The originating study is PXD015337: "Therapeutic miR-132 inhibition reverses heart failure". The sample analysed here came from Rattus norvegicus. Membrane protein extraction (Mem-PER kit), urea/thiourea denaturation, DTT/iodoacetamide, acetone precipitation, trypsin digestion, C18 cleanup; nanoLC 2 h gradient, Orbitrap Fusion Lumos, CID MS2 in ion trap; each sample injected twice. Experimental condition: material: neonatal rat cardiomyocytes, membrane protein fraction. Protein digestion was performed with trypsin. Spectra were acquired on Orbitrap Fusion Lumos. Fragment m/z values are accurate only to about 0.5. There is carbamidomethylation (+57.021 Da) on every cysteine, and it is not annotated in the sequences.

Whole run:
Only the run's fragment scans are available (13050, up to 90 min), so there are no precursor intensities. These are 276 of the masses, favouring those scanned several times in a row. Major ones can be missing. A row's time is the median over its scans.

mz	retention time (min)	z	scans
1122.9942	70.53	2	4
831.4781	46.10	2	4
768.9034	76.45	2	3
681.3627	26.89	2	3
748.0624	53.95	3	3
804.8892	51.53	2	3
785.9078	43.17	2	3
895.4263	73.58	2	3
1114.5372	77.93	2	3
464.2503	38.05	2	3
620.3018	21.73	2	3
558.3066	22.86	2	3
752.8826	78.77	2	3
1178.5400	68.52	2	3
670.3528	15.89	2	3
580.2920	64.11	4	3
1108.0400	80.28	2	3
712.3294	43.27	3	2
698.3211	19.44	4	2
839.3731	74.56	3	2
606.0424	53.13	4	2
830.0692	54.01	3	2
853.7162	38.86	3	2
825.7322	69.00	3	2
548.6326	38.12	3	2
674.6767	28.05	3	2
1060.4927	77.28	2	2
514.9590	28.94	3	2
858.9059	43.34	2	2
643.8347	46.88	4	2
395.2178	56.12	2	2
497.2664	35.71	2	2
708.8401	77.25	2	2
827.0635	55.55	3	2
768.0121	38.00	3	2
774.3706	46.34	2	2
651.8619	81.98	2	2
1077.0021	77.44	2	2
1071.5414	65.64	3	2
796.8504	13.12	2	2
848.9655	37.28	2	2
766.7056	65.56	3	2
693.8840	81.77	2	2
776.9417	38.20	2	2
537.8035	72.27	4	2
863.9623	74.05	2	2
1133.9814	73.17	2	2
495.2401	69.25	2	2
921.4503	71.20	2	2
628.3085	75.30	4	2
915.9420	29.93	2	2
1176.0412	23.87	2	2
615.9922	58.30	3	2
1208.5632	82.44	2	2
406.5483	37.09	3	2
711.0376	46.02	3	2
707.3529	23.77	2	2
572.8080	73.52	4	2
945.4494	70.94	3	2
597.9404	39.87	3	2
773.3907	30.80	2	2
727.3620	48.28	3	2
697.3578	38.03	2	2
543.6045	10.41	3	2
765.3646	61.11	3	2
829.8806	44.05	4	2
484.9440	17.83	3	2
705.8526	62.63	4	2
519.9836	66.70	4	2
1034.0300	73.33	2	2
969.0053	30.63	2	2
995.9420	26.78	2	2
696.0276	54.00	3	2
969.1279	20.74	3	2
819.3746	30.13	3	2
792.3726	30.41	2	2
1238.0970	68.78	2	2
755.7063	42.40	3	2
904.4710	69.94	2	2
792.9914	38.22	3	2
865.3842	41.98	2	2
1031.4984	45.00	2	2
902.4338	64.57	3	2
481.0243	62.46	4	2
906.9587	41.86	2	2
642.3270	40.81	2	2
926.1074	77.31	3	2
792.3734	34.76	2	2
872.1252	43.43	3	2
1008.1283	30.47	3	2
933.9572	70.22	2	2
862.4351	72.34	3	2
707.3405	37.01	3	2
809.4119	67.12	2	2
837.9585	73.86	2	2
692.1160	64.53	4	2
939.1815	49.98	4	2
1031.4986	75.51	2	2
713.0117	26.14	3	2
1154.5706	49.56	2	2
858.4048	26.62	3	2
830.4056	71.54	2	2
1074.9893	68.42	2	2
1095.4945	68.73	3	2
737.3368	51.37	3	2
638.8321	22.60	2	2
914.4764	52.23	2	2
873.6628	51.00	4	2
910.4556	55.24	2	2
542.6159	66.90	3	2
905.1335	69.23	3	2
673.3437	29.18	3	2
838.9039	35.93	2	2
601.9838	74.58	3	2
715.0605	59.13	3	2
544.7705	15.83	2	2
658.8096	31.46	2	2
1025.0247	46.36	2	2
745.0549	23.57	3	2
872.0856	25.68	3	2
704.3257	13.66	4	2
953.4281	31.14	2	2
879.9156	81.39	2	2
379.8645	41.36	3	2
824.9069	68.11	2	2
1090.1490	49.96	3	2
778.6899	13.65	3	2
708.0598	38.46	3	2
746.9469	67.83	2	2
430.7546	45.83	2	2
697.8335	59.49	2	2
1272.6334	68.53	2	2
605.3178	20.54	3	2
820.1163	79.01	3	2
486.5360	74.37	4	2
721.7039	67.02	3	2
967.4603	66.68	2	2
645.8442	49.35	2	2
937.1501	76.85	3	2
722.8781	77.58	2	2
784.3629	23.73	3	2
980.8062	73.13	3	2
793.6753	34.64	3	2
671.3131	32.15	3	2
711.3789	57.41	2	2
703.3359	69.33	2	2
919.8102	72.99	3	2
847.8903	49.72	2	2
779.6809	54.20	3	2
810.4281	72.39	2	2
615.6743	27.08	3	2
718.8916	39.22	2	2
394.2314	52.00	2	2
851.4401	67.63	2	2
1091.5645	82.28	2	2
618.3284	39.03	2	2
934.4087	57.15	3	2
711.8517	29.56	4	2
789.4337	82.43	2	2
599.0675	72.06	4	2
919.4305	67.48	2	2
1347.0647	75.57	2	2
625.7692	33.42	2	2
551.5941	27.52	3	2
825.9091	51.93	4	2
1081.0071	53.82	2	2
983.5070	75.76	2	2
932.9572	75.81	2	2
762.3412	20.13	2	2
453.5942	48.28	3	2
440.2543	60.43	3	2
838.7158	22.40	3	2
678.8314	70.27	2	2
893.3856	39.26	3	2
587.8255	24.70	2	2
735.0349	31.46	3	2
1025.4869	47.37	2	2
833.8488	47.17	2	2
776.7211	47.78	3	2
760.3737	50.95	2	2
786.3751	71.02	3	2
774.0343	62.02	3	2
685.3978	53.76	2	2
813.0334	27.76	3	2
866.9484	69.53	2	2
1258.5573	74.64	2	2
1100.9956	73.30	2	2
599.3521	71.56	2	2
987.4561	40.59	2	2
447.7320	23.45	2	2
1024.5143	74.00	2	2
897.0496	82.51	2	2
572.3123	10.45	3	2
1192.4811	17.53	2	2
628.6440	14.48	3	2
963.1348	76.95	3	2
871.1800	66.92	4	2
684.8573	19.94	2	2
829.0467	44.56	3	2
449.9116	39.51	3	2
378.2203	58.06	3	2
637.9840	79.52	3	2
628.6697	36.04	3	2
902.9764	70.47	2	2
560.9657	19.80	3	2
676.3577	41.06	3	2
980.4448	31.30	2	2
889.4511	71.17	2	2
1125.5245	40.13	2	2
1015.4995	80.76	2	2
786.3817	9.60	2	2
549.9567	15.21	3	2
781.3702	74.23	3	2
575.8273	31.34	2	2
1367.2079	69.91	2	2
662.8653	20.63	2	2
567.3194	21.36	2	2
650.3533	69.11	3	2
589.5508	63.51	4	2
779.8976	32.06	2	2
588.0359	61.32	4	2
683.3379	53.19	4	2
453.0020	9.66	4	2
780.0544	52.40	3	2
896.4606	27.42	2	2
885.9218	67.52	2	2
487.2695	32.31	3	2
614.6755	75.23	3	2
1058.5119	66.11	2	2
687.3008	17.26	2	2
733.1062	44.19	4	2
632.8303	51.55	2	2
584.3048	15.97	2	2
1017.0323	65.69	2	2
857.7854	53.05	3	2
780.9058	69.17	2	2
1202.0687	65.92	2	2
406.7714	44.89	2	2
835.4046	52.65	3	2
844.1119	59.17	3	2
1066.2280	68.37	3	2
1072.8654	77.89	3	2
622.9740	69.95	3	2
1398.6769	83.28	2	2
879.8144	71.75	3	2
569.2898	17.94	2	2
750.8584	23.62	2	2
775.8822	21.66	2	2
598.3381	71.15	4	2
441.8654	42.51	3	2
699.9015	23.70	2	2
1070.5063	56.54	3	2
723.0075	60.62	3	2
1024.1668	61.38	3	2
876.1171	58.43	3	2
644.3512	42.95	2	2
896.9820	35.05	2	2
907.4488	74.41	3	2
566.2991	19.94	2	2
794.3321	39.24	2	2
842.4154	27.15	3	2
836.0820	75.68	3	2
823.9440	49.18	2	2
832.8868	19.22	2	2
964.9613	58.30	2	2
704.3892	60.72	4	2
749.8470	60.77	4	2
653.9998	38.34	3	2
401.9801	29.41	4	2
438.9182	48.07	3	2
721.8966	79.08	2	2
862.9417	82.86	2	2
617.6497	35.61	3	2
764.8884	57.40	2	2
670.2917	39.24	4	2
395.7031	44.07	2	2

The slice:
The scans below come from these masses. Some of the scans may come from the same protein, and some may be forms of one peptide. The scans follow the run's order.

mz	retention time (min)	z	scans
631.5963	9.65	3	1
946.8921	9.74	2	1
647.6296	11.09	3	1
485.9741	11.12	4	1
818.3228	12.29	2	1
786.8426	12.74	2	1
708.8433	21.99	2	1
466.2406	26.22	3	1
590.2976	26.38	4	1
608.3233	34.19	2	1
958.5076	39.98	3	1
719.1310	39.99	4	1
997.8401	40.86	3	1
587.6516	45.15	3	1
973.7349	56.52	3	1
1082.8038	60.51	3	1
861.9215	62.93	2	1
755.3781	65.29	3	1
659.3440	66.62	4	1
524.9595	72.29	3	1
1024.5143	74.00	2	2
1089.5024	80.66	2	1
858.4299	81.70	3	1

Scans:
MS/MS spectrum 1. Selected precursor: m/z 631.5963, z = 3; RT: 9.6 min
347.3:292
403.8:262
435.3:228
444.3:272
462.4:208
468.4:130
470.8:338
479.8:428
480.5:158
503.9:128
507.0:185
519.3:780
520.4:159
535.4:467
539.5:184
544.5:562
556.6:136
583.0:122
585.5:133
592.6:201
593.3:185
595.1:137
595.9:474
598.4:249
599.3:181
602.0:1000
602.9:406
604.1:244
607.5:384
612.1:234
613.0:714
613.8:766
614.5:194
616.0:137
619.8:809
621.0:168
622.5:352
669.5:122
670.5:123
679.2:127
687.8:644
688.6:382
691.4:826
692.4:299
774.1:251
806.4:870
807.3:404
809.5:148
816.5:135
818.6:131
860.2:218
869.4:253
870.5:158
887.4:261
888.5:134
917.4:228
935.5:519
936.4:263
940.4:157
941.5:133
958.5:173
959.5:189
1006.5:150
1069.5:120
Shortlist: {"EKADGGEEAAEDGDGDATR": 0.99}
Source protein: H/ACA ribonucleoprotein complex subunit DKC1 (Dkc1, P40615)
Labelled peaks:
347.3 y_3
462.4 y_4
519.3 y_5
691.4 y_7
806.4 y_8
403.8 y_8^2
935.5 y_9
468.4 y_9^2
1006.5 y_10
503.9 y_10^2
539.5 y_11^2
818.6 y_17^2
816.5 b_8
887.4 b_9
958.5 b_10
479.8 b_10^2
544.5 b_11^2
602.0 b_12^2
687.8 b_14^2
860.2 b_18^2
869.4 b_9-H2O
470.8 b_10-H2O^2
1069.5 b_11-H2O
535.4 b_11-H2O^2
444.3 b_4 or b_9^2
774.1 b_16^2 or y_16-H2O^2
809.5 b_17^2 or y_17-H2O^2
520.4 y_5+i
692.4 y_7+i
807.3 y_8+i
870.5 b_9-H2O+i
888.5 b_9+i
936.4 y_9+i

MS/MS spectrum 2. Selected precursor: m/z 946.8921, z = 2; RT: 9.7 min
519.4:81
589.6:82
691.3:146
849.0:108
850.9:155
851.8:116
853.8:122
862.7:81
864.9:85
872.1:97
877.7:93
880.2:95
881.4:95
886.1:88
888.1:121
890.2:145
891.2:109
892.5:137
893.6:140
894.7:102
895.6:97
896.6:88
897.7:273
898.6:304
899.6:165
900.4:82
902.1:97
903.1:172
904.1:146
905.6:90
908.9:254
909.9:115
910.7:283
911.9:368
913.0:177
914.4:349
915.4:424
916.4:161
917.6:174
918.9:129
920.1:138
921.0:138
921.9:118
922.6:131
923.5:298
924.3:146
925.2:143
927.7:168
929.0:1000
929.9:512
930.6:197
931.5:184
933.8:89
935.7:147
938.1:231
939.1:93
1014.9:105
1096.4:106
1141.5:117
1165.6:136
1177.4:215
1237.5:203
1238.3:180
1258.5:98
Shortlist: {"EKADGGEEAAEDGDGDATR": 0.60, "something unlisted": 0.40}
Source protein: H/ACA ribonucleoprotein complex subunit DKC1 (Dkc1, P40615), if the peptide is right
Labelled peaks:
519.4 y_5
691.3 y_7
938.1 parent-H2O^2

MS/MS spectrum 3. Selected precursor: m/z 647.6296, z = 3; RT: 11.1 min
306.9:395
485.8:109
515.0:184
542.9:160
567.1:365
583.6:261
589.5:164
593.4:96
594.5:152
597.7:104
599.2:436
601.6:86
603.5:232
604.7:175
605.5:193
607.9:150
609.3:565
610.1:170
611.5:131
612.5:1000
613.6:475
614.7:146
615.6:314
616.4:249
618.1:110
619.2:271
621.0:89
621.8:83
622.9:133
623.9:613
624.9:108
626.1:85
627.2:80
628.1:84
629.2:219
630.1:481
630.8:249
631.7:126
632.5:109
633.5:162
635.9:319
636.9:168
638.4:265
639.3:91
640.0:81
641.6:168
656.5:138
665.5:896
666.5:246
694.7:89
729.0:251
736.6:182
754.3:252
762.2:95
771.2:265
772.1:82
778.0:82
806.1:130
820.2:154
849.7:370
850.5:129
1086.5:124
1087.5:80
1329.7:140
Shortlist: {"DQSSTEKHDWDPPDRK": 0.99}
Source protein: Sorbin and SH3 domain-containing protein 2 (Sorbs2, O35413)
Labelled peaks:
612.5 y_5
306.9 y_5^2
583.6 y_9^2
806.1 y_13^2
849.7 y_14^2
609.3 y_15^3
607.9 b_10^2
1329.7 b_11
665.5 b_11^2
820.2 b_14^2
656.5 b_11-H2O^2
515.0 y_8^2 or b_9^2
762.2 b_13^2 or y_12^2
613.6 y_5+i

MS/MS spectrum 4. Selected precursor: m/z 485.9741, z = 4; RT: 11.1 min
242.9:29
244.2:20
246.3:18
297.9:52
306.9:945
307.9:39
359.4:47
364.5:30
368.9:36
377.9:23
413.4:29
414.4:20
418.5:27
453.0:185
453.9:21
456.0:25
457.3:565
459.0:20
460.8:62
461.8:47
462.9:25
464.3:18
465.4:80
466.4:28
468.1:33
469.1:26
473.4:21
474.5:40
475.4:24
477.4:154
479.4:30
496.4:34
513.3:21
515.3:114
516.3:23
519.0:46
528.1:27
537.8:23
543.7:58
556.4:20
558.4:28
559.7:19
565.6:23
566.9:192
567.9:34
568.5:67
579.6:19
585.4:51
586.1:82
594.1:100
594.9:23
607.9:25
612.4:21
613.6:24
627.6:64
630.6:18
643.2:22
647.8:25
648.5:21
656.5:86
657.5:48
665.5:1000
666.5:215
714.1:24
Same neutral mass as scan 3, at another charge and at about the same time. The peaks in common include that scan's b_11^2, y_5 and y_5^2.
Shortlist: {"DQSSTEKHDWDPPDRK": 0.99}
Source protein: Sorbin and SH3 domain-containing protein 2 (Sorbs2, O35413)
Labelled peaks:
515.3 y_4
612.4 y_5
306.9 y_5^2
566.9 y_14^3
244.2 b_2
457.3 b_8^2
665.5 b_11^2
656.5 b_11-H2O^2
516.3 y_4+i

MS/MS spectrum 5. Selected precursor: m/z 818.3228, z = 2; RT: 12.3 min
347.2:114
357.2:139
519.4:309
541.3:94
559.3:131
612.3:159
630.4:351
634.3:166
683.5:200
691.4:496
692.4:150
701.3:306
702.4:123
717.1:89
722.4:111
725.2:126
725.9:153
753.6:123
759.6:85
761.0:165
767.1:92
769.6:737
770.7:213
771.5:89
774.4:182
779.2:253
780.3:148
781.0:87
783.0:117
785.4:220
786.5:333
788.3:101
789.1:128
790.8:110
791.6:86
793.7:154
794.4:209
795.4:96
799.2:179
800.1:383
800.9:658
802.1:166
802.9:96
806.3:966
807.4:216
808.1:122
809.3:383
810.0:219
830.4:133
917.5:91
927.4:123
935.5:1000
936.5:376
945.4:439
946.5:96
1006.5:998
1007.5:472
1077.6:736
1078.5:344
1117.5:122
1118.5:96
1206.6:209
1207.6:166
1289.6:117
Relative to scan 1, this peptide measures about 257.14 Da lighter. Shared peaks include scan 1's y_3, y_5, y_7, y_8, y_9 and y_10. Shifted by that mass: scan 1's b_8 to 559.3 (b_6 here), b_9 to 630.4 (b_7 here), b_10 to 701.3 (b_8 here).
Shortlist: {"ADGGEEAAEDGDGDATR": 0.99}
Source protein: H/ACA ribonucleoprotein complex subunit DKC1 (Dkc1, P40615)
Labelled peaks:
347.2 y_3
519.4 y_5
634.3 y_6
691.4 y_7
806.3 y_8
935.5 y_9
1006.5 y_10
1077.6 y_11
1206.6 y_12
783.0 y_16^2
559.3 b_6
630.4 b_7
701.3 b_8
830.4 b_9
945.4 b_10
1117.5 b_12
1289.6 b_14
541.3 b_6-H2O
612.3 b_7-H2O
927.4 b_10-H2O
917.5 y_9-H2O or a_10
809.3 parent-H2O^2
692.4 y_7+i
702.4 b_8+i
807.4 y_8+i
936.5 y_9+i
946.5 b_10+i
1007.5 y_10+i
1078.5 y_11+i
1118.5 b_12+i
1207.6 y_12+i

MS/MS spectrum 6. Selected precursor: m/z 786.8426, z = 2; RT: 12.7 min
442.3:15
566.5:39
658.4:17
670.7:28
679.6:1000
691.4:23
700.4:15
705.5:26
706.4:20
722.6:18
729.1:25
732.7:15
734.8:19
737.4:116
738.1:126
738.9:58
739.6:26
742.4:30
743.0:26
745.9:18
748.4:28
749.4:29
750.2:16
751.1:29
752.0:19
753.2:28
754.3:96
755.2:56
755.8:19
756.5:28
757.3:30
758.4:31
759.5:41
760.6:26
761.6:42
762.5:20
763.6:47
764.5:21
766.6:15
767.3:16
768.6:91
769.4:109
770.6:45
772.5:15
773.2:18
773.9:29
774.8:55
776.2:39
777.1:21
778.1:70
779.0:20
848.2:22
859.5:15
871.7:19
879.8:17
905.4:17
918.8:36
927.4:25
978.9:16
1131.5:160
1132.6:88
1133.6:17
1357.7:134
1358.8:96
Shortlist: {"SQPEPEAENEDRTA": 0.99}
Source protein: Ribonuclease P protein subunit p25 (Rpp25, Q5PPN2)
Labelled peaks:
705.5 y_6
1131.5 y_10
566.5 y_10^2
1357.7 y_12
679.6 y_12^2
1132.6 y_10+i
1358.8 y_12+i

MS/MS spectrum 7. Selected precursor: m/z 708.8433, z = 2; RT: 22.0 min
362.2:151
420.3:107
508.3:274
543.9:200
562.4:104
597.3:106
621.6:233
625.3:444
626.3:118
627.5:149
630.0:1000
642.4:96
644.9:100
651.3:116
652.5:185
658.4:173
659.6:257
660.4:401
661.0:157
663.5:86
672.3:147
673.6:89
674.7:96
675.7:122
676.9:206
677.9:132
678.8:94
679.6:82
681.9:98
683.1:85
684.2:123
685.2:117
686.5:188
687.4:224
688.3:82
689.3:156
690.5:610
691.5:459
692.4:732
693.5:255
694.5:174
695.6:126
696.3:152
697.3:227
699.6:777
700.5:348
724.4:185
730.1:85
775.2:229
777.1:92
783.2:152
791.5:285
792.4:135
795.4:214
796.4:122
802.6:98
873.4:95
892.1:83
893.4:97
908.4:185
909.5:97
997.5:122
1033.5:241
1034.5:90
Shortlist: {"TGPGACADPAVSVSK": 0.99}
Source protein: Deoxyuridine 5'-triphosphate nucleotidohydrolase (Dut, P70583)
Labelled peaks:
420.3 y_4
687.4 y_7
802.6 y_8
873.4 y_9
1033.5 y_10
630.0 y_13^2
997.5 b_11
597.3 b_7-H2O
699.6 parent-H2O^2
688.3 y_7+i
1034.5 y_10+i

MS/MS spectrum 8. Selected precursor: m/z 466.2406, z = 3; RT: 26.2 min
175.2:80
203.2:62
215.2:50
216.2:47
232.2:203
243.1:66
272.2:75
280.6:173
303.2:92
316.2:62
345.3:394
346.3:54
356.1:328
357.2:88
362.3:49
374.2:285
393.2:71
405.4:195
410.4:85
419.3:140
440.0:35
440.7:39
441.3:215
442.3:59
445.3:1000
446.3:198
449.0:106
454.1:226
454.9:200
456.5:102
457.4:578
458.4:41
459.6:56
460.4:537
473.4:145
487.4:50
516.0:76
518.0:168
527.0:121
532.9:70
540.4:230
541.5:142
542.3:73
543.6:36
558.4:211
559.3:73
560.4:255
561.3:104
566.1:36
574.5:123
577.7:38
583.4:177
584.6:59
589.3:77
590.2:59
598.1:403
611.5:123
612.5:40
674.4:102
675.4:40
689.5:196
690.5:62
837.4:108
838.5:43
Shortlist: {"SDLKETYSQLGR": 0.99}
Source protein: Myosin light chain 7 (Myl7, F1M7K3)
Labelled peaks:
175.2 y_1
232.2 y_2
345.3 y_3
473.4 y_4
560.4 y_5
362.3 y_6^2
598.1 y_10^2
203.2 b_2
316.2 b_3
674.4 b_6
837.4 b_7
419.3 b_7^2
527.0 b_9^2
583.4 b_10^2
215.2 y_2-NH3
410.4 b_7-H2O^2
518.0 b_9-H2O^2
574.5 b_10-H2O^2
460.4 parent-H2O^3
561.3 y_5+i
675.4 b_6+i
838.5 b_7+i

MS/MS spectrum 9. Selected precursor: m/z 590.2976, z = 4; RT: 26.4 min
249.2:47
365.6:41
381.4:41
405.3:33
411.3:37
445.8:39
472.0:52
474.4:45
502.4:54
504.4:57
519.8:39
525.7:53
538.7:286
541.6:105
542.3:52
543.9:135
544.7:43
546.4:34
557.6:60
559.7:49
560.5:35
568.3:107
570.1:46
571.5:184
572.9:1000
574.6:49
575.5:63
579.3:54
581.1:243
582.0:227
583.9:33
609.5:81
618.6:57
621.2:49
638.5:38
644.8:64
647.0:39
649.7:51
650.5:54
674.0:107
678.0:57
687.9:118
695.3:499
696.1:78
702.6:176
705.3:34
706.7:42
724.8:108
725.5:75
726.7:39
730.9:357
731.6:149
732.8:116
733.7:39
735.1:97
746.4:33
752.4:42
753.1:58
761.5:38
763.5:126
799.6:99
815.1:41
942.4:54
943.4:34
Shortlist: {"GVDPETCMIVFKNHWAQVVK": 0.90}
Source protein: FHF complex subunit HOOK interacting protein 1A (Fhip1a, A0A1W2Q6C0)
Labelled peaks:
746.4 b_13^2
543.9 b_14^3
581.1 b_6-H2O
735.1 y_12^2 or y_18^3

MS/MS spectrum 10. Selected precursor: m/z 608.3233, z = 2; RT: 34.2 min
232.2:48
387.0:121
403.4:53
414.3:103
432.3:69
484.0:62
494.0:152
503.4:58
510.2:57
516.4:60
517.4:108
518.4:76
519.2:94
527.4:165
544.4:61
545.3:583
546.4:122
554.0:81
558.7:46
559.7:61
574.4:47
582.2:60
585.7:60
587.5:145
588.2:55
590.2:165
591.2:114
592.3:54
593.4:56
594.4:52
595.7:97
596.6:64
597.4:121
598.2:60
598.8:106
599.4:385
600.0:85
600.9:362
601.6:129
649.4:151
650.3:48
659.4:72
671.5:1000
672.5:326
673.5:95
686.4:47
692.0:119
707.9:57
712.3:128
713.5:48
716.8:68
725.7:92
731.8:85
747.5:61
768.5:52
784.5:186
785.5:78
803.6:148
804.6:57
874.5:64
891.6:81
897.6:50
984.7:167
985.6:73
Shortlist: {"ACSLLPAPASTK": 0.99}
Source protein: Prosaposin (Psap, P10960)
Labelled peaks:
503.4 y_5
574.4 y_6
671.5 y_7
784.5 y_8
897.6 y_9
984.7 y_10
232.2 b_2
432.3 b_4
545.3 b_5
414.3 b_4-H2O
527.4 b_5-H2O
517.4 a_5
599.4 parent-H2O^2
546.4 b_5+i
672.5 y_7+i
785.5 y_8+i
985.6 y_10+i

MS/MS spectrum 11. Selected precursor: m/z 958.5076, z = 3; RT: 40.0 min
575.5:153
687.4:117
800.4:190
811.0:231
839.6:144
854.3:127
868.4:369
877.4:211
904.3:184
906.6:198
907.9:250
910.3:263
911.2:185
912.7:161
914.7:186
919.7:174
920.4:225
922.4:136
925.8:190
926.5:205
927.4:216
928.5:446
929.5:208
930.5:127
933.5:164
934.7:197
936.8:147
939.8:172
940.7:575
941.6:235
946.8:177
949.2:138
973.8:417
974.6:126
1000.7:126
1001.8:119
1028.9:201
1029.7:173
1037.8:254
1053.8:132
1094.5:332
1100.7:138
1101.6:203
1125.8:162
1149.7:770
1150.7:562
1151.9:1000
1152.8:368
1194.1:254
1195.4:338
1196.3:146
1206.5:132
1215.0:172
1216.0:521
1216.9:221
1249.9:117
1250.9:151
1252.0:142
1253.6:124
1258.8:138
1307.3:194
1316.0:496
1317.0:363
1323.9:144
Shortlist: {"AAETAKDIQPEVAEATVPGRPGAELQPK": 0.99}
Source protein: Mitochondrial proton/calcium exchanger protein (Letm1, Q5XIN6)
Labelled peaks:
839.6 y_8
1149.7 y_11
575.5 y_11^2
973.8 y_19^2
1037.8 y_20^2
1094.5 y_21^2
1151.9 y_22^2
1216.0 y_23^2
868.4 y_25^3
687.4 b_7
800.4 b_8
928.5 b_9
1253.6 b_12
1195.4 b_24^2
1316.0 b_26^2
811.0 y_16^2 or y_23^3
929.5 b_9+i
1150.7 y_11+i

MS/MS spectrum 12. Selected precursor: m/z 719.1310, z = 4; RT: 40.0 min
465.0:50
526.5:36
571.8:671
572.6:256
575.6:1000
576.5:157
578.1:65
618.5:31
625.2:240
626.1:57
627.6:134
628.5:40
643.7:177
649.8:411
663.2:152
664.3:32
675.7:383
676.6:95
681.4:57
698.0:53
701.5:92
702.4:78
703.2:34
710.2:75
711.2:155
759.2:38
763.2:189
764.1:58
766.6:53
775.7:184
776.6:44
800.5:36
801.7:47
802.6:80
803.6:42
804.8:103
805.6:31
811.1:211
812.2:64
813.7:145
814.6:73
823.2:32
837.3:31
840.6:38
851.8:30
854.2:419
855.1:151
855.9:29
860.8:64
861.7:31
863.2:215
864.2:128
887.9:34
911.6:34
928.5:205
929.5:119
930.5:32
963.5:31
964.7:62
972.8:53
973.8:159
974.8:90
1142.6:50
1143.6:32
Same neutral mass as scan 11, in a different charge state and at about the same time. Shared peaks include that scan's b_8, b_9, y_11^2 and y_19^2.
Shortlist: {"AAETAKDIQPEVAEATVPGRPGAELQPK": 0.90}
Source protein: Mitochondrial proton/calcium exchanger protein (Letm1, Q5XIN6)
Labelled peaks:
575.6 y_11^2
625.2 y_12^2
675.7 y_13^2
711.2 y_14^2
775.7 y_15^2
973.8 y_19^2
649.8 y_19^3
572.6 b_6
800.5 b_8
928.5 b_9
627.6 b_12^2
663.2 b_13^2
763.2 b_15^2
813.7 b_16^2
863.2 b_17^2
854.2 b_17-H2O^2
811.1 y_16^2 or y_23^3
929.5 b_9+i

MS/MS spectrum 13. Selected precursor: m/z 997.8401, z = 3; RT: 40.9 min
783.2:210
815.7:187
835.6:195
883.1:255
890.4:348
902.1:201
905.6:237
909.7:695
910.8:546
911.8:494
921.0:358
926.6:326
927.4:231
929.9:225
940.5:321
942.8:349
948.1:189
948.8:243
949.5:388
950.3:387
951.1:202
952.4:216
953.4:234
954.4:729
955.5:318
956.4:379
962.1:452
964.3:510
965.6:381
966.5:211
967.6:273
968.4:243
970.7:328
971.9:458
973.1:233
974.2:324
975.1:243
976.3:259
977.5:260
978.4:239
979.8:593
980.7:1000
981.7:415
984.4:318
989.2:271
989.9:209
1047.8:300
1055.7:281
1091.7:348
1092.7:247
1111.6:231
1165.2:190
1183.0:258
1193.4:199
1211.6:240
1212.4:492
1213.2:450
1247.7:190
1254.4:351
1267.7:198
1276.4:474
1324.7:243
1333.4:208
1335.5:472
Shortlist: {"TLLIKTVETRDGQVINETSQHHDDLE": 0.90}
Source protein: Vimentin (Vim, P31000)
Labelled peaks:
1324.7 y_11
1047.8 y_18^2
1212.4 y_21^2
1276.4 y_22^2
964.3 y_25^3
956.4 b_17^2
1193.4 y_10-NH3

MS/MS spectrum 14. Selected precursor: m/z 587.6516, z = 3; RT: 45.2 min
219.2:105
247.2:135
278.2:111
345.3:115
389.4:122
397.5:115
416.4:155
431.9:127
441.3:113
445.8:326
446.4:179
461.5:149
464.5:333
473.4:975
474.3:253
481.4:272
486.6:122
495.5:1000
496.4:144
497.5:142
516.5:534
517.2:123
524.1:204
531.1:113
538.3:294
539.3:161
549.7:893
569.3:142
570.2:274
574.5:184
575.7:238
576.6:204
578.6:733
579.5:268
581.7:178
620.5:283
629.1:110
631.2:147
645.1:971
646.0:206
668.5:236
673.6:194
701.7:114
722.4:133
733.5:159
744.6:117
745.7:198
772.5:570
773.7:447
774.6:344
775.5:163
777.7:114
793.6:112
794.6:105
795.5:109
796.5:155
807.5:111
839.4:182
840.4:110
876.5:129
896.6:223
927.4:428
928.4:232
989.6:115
Shortlist: {"DVGPHRDLVGELGAAVR": 0.99}
Source protein: Tissue alpha-L-fucosidase (Fuca1, P17164)
Labelled peaks:
345.3 y_3
416.4 y_4
473.4 y_5
772.5 y_8
745.7 y_14^2
516.5 y_15^3
389.4 b_7^2
445.8 b_8^2
989.6 b_9
495.5 b_9^2
645.1 b_12^2
673.6 b_13^2
744.6 b_15^2
569.3 y_6-NH3
581.7 parent-H2O^3
474.3 y_5+i

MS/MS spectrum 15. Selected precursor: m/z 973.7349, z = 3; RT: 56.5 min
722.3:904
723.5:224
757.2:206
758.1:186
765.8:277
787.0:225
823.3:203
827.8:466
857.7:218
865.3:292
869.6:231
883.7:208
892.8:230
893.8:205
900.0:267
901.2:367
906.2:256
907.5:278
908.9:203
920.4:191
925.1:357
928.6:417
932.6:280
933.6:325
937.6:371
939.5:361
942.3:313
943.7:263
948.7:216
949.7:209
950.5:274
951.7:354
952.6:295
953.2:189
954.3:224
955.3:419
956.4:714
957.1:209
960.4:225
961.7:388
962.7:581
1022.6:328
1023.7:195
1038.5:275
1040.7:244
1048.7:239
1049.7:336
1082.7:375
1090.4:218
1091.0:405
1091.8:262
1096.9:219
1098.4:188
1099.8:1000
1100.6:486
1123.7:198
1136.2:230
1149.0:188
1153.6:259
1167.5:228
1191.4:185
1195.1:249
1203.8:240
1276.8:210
Shortlist: {"GFYEVDYNTFHDTYETNTPSCCAK": 0.90}
Source protein: G protein-activated inward rectifier potassium channel 4 (Kcnj5, P48548)
Labelled peaks:
722.3 y_6
823.3 y_7
937.6 y_8
1038.5 y_9
1167.5 y_10
1276.8 y_21^2
1099.8 b_18^2
723.5 y_6+i

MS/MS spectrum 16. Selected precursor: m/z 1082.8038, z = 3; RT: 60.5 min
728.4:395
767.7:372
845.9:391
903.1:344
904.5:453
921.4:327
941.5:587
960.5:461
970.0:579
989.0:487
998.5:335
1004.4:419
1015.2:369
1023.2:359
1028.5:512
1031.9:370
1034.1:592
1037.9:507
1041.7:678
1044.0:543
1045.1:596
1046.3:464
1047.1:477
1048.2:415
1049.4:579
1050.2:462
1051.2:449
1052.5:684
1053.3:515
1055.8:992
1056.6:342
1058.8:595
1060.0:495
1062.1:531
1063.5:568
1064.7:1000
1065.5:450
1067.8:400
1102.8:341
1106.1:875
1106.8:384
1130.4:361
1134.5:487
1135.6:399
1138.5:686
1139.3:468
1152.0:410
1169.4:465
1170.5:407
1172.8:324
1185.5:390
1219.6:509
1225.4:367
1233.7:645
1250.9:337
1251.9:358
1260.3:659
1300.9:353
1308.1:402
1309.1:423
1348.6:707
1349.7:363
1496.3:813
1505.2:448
Shortlist: {"QQFVEYDKNSDGTVTWDEYNVQM[+15.9949]YDR": 0.90}
Source protein: Reticulocalbin-2 (Rcn2, Q62703)
Labelled peaks:
728.4 y_5
941.5 y_7
1233.7 y_9
1348.6 y_10
1004.4 y_16^2
1169.4 y_19^2
1308.1 y_21^2
1260.3 b_21^2
1349.7 y_10+i

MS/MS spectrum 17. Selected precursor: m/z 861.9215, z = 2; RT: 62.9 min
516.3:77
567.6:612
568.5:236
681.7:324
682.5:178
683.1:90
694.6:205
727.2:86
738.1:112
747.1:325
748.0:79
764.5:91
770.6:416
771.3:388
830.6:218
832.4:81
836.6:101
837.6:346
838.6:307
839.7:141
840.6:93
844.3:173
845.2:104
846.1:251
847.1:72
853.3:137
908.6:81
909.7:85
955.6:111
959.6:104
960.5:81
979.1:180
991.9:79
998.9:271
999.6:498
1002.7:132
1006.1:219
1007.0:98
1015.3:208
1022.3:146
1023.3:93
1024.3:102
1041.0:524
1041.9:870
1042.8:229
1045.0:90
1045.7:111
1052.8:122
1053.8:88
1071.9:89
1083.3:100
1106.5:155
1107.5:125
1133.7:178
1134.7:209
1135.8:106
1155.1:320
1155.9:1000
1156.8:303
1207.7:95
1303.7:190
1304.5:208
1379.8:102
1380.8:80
Shortlist: {"MVLGDTFEGEQEVIR": 0.90}
Source protein: Cytochrome P450 20A1 (Cyp20a1, Q6P7D4)
Labelled peaks:
830.6 y_7
959.6 y_8
1106.5 y_9
1379.8 y_12
747.1 y_13^2
764.5 b_7
1207.7 y_10 or b_11
960.5 y_8+i
1107.5 y_9+i
1380.8 y_12+i

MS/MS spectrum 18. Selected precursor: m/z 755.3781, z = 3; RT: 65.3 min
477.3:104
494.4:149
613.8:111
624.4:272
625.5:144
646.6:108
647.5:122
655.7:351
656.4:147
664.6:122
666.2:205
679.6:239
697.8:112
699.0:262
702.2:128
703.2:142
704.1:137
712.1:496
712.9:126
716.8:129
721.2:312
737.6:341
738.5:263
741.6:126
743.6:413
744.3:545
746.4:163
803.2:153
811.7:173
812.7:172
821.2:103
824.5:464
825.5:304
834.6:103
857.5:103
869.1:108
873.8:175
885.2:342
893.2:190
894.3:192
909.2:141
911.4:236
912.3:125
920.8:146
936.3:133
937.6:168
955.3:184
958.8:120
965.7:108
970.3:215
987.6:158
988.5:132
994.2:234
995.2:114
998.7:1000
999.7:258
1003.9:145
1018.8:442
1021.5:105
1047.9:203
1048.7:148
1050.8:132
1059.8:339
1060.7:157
Shortlist: {"AVTGYKDPYSGSTISLFQAMK": 0.99}
Source protein: Plectin (Plec, P30427)
Labelled peaks:
477.3 y_4
624.4 y_5
737.6 y_6
824.5 y_7
937.6 y_8
1047.9 y_19^2
613.8 b_12^2
664.6 b_13^2
721.2 b_14^2
821.2 b_16^2
958.8 b_18^2
994.2 b_19^2
1059.8 b_20^2
712.1 b_14-H2O^2
625.5 y_5+i
825.5 y_7+i

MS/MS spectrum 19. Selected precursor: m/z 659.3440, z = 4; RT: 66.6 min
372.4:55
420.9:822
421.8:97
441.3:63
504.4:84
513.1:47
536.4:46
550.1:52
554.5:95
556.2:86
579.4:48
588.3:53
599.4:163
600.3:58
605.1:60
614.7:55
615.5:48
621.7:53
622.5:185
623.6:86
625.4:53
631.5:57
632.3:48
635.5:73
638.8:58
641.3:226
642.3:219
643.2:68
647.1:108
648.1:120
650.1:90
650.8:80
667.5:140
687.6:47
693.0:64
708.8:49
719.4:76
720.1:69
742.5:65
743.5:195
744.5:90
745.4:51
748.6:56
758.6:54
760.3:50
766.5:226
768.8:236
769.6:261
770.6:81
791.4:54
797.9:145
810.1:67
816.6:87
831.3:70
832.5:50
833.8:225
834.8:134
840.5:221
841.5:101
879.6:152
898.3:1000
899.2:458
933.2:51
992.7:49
Shortlist: {"KMLQWKPWEPLVEEPPANQWK": 0.90}
Source protein: NADH dehydrogenase [ubiquinone] 1 alpha subcomplex subunit 5 (Ndufa5, Q63362)
Labelled peaks:
743.5 y_6
840.5 y_7
420.9 y_7^2
650.1 y_16^3
833.8 b_13^2
556.2 b_13^3
898.3 b_14^2
599.4 y_10^2 or b_14^3
768.8 y_13^2 or b_12^2
744.5 y_6+i
841.5 y_7+i

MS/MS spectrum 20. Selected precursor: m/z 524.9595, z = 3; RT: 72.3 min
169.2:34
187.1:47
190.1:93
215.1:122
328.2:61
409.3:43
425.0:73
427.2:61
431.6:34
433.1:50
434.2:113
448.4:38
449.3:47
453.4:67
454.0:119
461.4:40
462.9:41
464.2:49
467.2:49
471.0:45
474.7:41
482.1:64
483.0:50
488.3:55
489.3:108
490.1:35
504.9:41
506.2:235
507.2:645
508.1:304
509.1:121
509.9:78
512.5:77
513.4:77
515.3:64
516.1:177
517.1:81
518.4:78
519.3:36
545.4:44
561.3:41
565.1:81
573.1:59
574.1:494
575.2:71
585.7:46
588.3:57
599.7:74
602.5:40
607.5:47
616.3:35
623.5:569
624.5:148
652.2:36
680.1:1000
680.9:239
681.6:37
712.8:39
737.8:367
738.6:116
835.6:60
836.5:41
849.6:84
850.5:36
Shortlist: {"VDIVQAVWSPFRR": 0.99}
Source protein: Vitamin K-dependent gamma-carboxylase (Ggcx, O88496)
Labelled peaks:
574.1 y_9^2
623.5 y_10^2
680.1 y_11^2
737.8 y_12^2
215.1 b_2
328.2 b_3
427.2 b_4
187.1 a_2

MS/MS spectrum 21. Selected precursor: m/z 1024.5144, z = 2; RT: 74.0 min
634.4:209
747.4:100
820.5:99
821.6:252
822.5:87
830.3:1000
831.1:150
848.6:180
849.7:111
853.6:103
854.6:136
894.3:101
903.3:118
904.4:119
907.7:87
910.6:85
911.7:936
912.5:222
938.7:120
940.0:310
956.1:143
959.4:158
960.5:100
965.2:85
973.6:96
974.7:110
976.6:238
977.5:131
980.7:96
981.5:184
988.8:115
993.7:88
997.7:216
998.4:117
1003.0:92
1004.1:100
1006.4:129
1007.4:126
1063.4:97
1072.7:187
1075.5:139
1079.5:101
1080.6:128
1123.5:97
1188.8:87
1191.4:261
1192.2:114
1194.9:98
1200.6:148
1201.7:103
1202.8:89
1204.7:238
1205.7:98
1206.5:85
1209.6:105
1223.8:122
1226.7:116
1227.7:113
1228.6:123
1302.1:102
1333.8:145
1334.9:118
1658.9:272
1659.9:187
Shortlist: {"ILYPDLEEVQTLDNTER": 0.99}
Source protein: Deoxyuridine 5'-triphosphate nucleotidohydrolase (Dut, P70583)
Labelled peaks:
634.4 y_5
747.4 y_6
848.6 y_7
976.6 y_8
1075.5 y_9
1204.7 y_10
1333.8 y_11
1658.9 y_14
830.3 y_14^2
911.7 y_15^2
973.6 b_8
1072.7 b_9
1200.6 b_10
849.7 y_7+i
977.5 y_8+i
1201.7 b_10+i
1205.7 y_10+i
1334.9 y_11+i
1659.9 y_14+i

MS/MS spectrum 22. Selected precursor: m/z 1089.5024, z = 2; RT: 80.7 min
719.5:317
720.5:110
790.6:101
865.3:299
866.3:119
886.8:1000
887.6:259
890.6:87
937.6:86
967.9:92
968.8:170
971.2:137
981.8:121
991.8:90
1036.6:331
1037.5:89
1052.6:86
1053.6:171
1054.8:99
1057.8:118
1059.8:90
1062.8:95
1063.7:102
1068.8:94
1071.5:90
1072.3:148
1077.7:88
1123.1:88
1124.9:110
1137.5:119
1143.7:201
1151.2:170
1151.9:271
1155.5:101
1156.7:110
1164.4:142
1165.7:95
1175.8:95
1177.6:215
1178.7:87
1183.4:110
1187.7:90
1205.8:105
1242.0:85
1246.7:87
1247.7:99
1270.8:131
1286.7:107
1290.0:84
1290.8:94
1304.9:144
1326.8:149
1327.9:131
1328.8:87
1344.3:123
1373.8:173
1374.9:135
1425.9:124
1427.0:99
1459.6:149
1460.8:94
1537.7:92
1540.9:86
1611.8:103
Shortlist: {"ENYPPGFSYADFAPQFTAR": 0.99}
Source protein: Tissue alpha-L-fucosidase (Fuca1, P17164)
Labelled peaks:
719.5 y_6
790.6 y_7
937.6 y_8
1052.6 y_9
1286.7 y_11
1373.8 y_12
886.8 y_16^2
1459.6 b_13
720.5 y_6+i
1374.9 y_12+i
1460.8 b_13+i

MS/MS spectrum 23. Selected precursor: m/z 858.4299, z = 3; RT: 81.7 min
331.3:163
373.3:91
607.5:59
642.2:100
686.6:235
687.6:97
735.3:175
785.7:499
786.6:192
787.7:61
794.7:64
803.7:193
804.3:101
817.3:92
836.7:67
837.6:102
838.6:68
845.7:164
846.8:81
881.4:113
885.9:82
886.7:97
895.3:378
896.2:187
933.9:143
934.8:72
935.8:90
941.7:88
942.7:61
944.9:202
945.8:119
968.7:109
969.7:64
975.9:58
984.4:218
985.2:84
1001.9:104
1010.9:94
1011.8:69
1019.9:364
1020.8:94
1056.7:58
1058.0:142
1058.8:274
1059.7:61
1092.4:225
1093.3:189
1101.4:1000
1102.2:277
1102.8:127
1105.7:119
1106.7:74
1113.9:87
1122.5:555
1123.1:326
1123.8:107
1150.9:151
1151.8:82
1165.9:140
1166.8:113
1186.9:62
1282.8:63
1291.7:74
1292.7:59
Shortlist: {"DSAVYATFLHWPEDGVVNLQSPK": 0.99}
Source protein: Tissue alpha-L-fucosidase (Fuca1, P17164)
Labelled peaks:
331.3 y_3
686.6 y_6
785.7 y_7
941.7 y_9
1056.7 y_10
1282.8 y_12
642.2 y_12^2
735.3 y_13^2
803.7 y_14^2
933.9 y_16^2
984.4 y_17^2
1019.9 y_18^2
1101.4 y_19^2
1150.9 y_20^2
373.3 b_4
607.5 b_6
968.7 b_9
1105.7 b_10
1291.7 b_11
817.3 b_14^2
845.7 b_15^2
895.3 b_16^2
944.9 b_17^2
1001.9 b_18^2
1058.0 b_19^2
1122.5 b_20^2
1165.9 b_21^2
794.7 y_14-H2O^2
837.6 b_8-H2O
836.7 b_15-H2O^2
935.8 b_17-H2O^2
687.6 y_6+i
786.6 y_7+i
838.6 b_8-H2O+i
942.7 y_9+i
969.7 b_9+i
1106.7 b_10+i
1292.7 b_11+i

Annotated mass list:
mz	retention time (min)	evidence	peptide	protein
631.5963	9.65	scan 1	EKADGGEEAAEDGDGDATR	Dkc1
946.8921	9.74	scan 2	EKADGGEEAAEDGDGDATR (uncertain)	Dkc1, if the peptide is right
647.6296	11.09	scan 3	DQSSTEKHDWDPPDRK	Sorbs2
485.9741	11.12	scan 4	DQSSTEKHDWDPPDRK	Sorbs2
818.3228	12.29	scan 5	ADGGEEAAEDGDGDATR	Dkc1
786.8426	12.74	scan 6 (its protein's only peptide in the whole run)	SQPEPEAENEDRTA	Rpp25 (rests on one peptide)
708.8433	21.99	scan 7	TGPGACADPAVSVSK	Dut
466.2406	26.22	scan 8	SDLKETYSQLGR	Myl7
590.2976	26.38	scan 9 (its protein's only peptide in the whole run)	GVDPETCMIVFKNHWAQVVK	Fhip1a (rests on one peptide)
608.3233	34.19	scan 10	ACSLLPAPASTK	Psap
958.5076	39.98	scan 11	AAETAKDIQPEVAEATVPGRPGAELQPK	Letm1
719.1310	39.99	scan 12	AAETAKDIQPEVAEATVPGRPGAELQPK	Letm1
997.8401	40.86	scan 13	TLLIKTVETRDGQVINETSQHHDDLE	Vim
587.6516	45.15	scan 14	DVGPHRDLVGELGAAVR	Fuca1
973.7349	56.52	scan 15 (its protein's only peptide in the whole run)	GFYEVDYNTFHDTYETNTPSCCAK	Kcnj5 (rests on one peptide)
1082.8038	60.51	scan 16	QQFVEYDKNSDGTVTWDEYNVQM[+15.9949]YDR	Rcn2
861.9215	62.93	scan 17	MVLGDTFEGEQEVIR	Cyp20a1
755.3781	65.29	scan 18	AVTGYKDPYSGSTISLFQAMK	Plec
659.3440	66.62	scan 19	KMLQWKPWEPLVEEPPANQWK	Ndufa5
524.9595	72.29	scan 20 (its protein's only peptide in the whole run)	VDIVQAVWSPFRR	Ggcx (rests on one peptide)
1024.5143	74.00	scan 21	ILYPDLEEVQTLDNTER	Dut
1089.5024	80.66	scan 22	ENYPPGFSYADFAPQFTAR	Fuca1
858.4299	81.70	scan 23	DSAVYATFLHWPEDGVVNLQSPK	Fuca1

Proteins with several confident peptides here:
- Scans 1 and 5: 2 peptides of H/ACA ribonucleoprotein complex subunit DKC1 (Dkc1, P40615). These scans cover residues 476-494 of its 509 residues. Scan 2 may belong here too.
- Scans 7 and 21: 2 peptides of Deoxyuridine 5'-triphosphate nucleotidohydrolase (Dut, P70583). These scans cover residues 43-57 and 178-194 of its 205 residues.
- Scans 14, 22 and 23: 3 peptides of Tissue alpha-L-fucosidase (Fuca1, P17164). These scans cover residues 91-109, 153-169 and 388-410 of its 462 residues.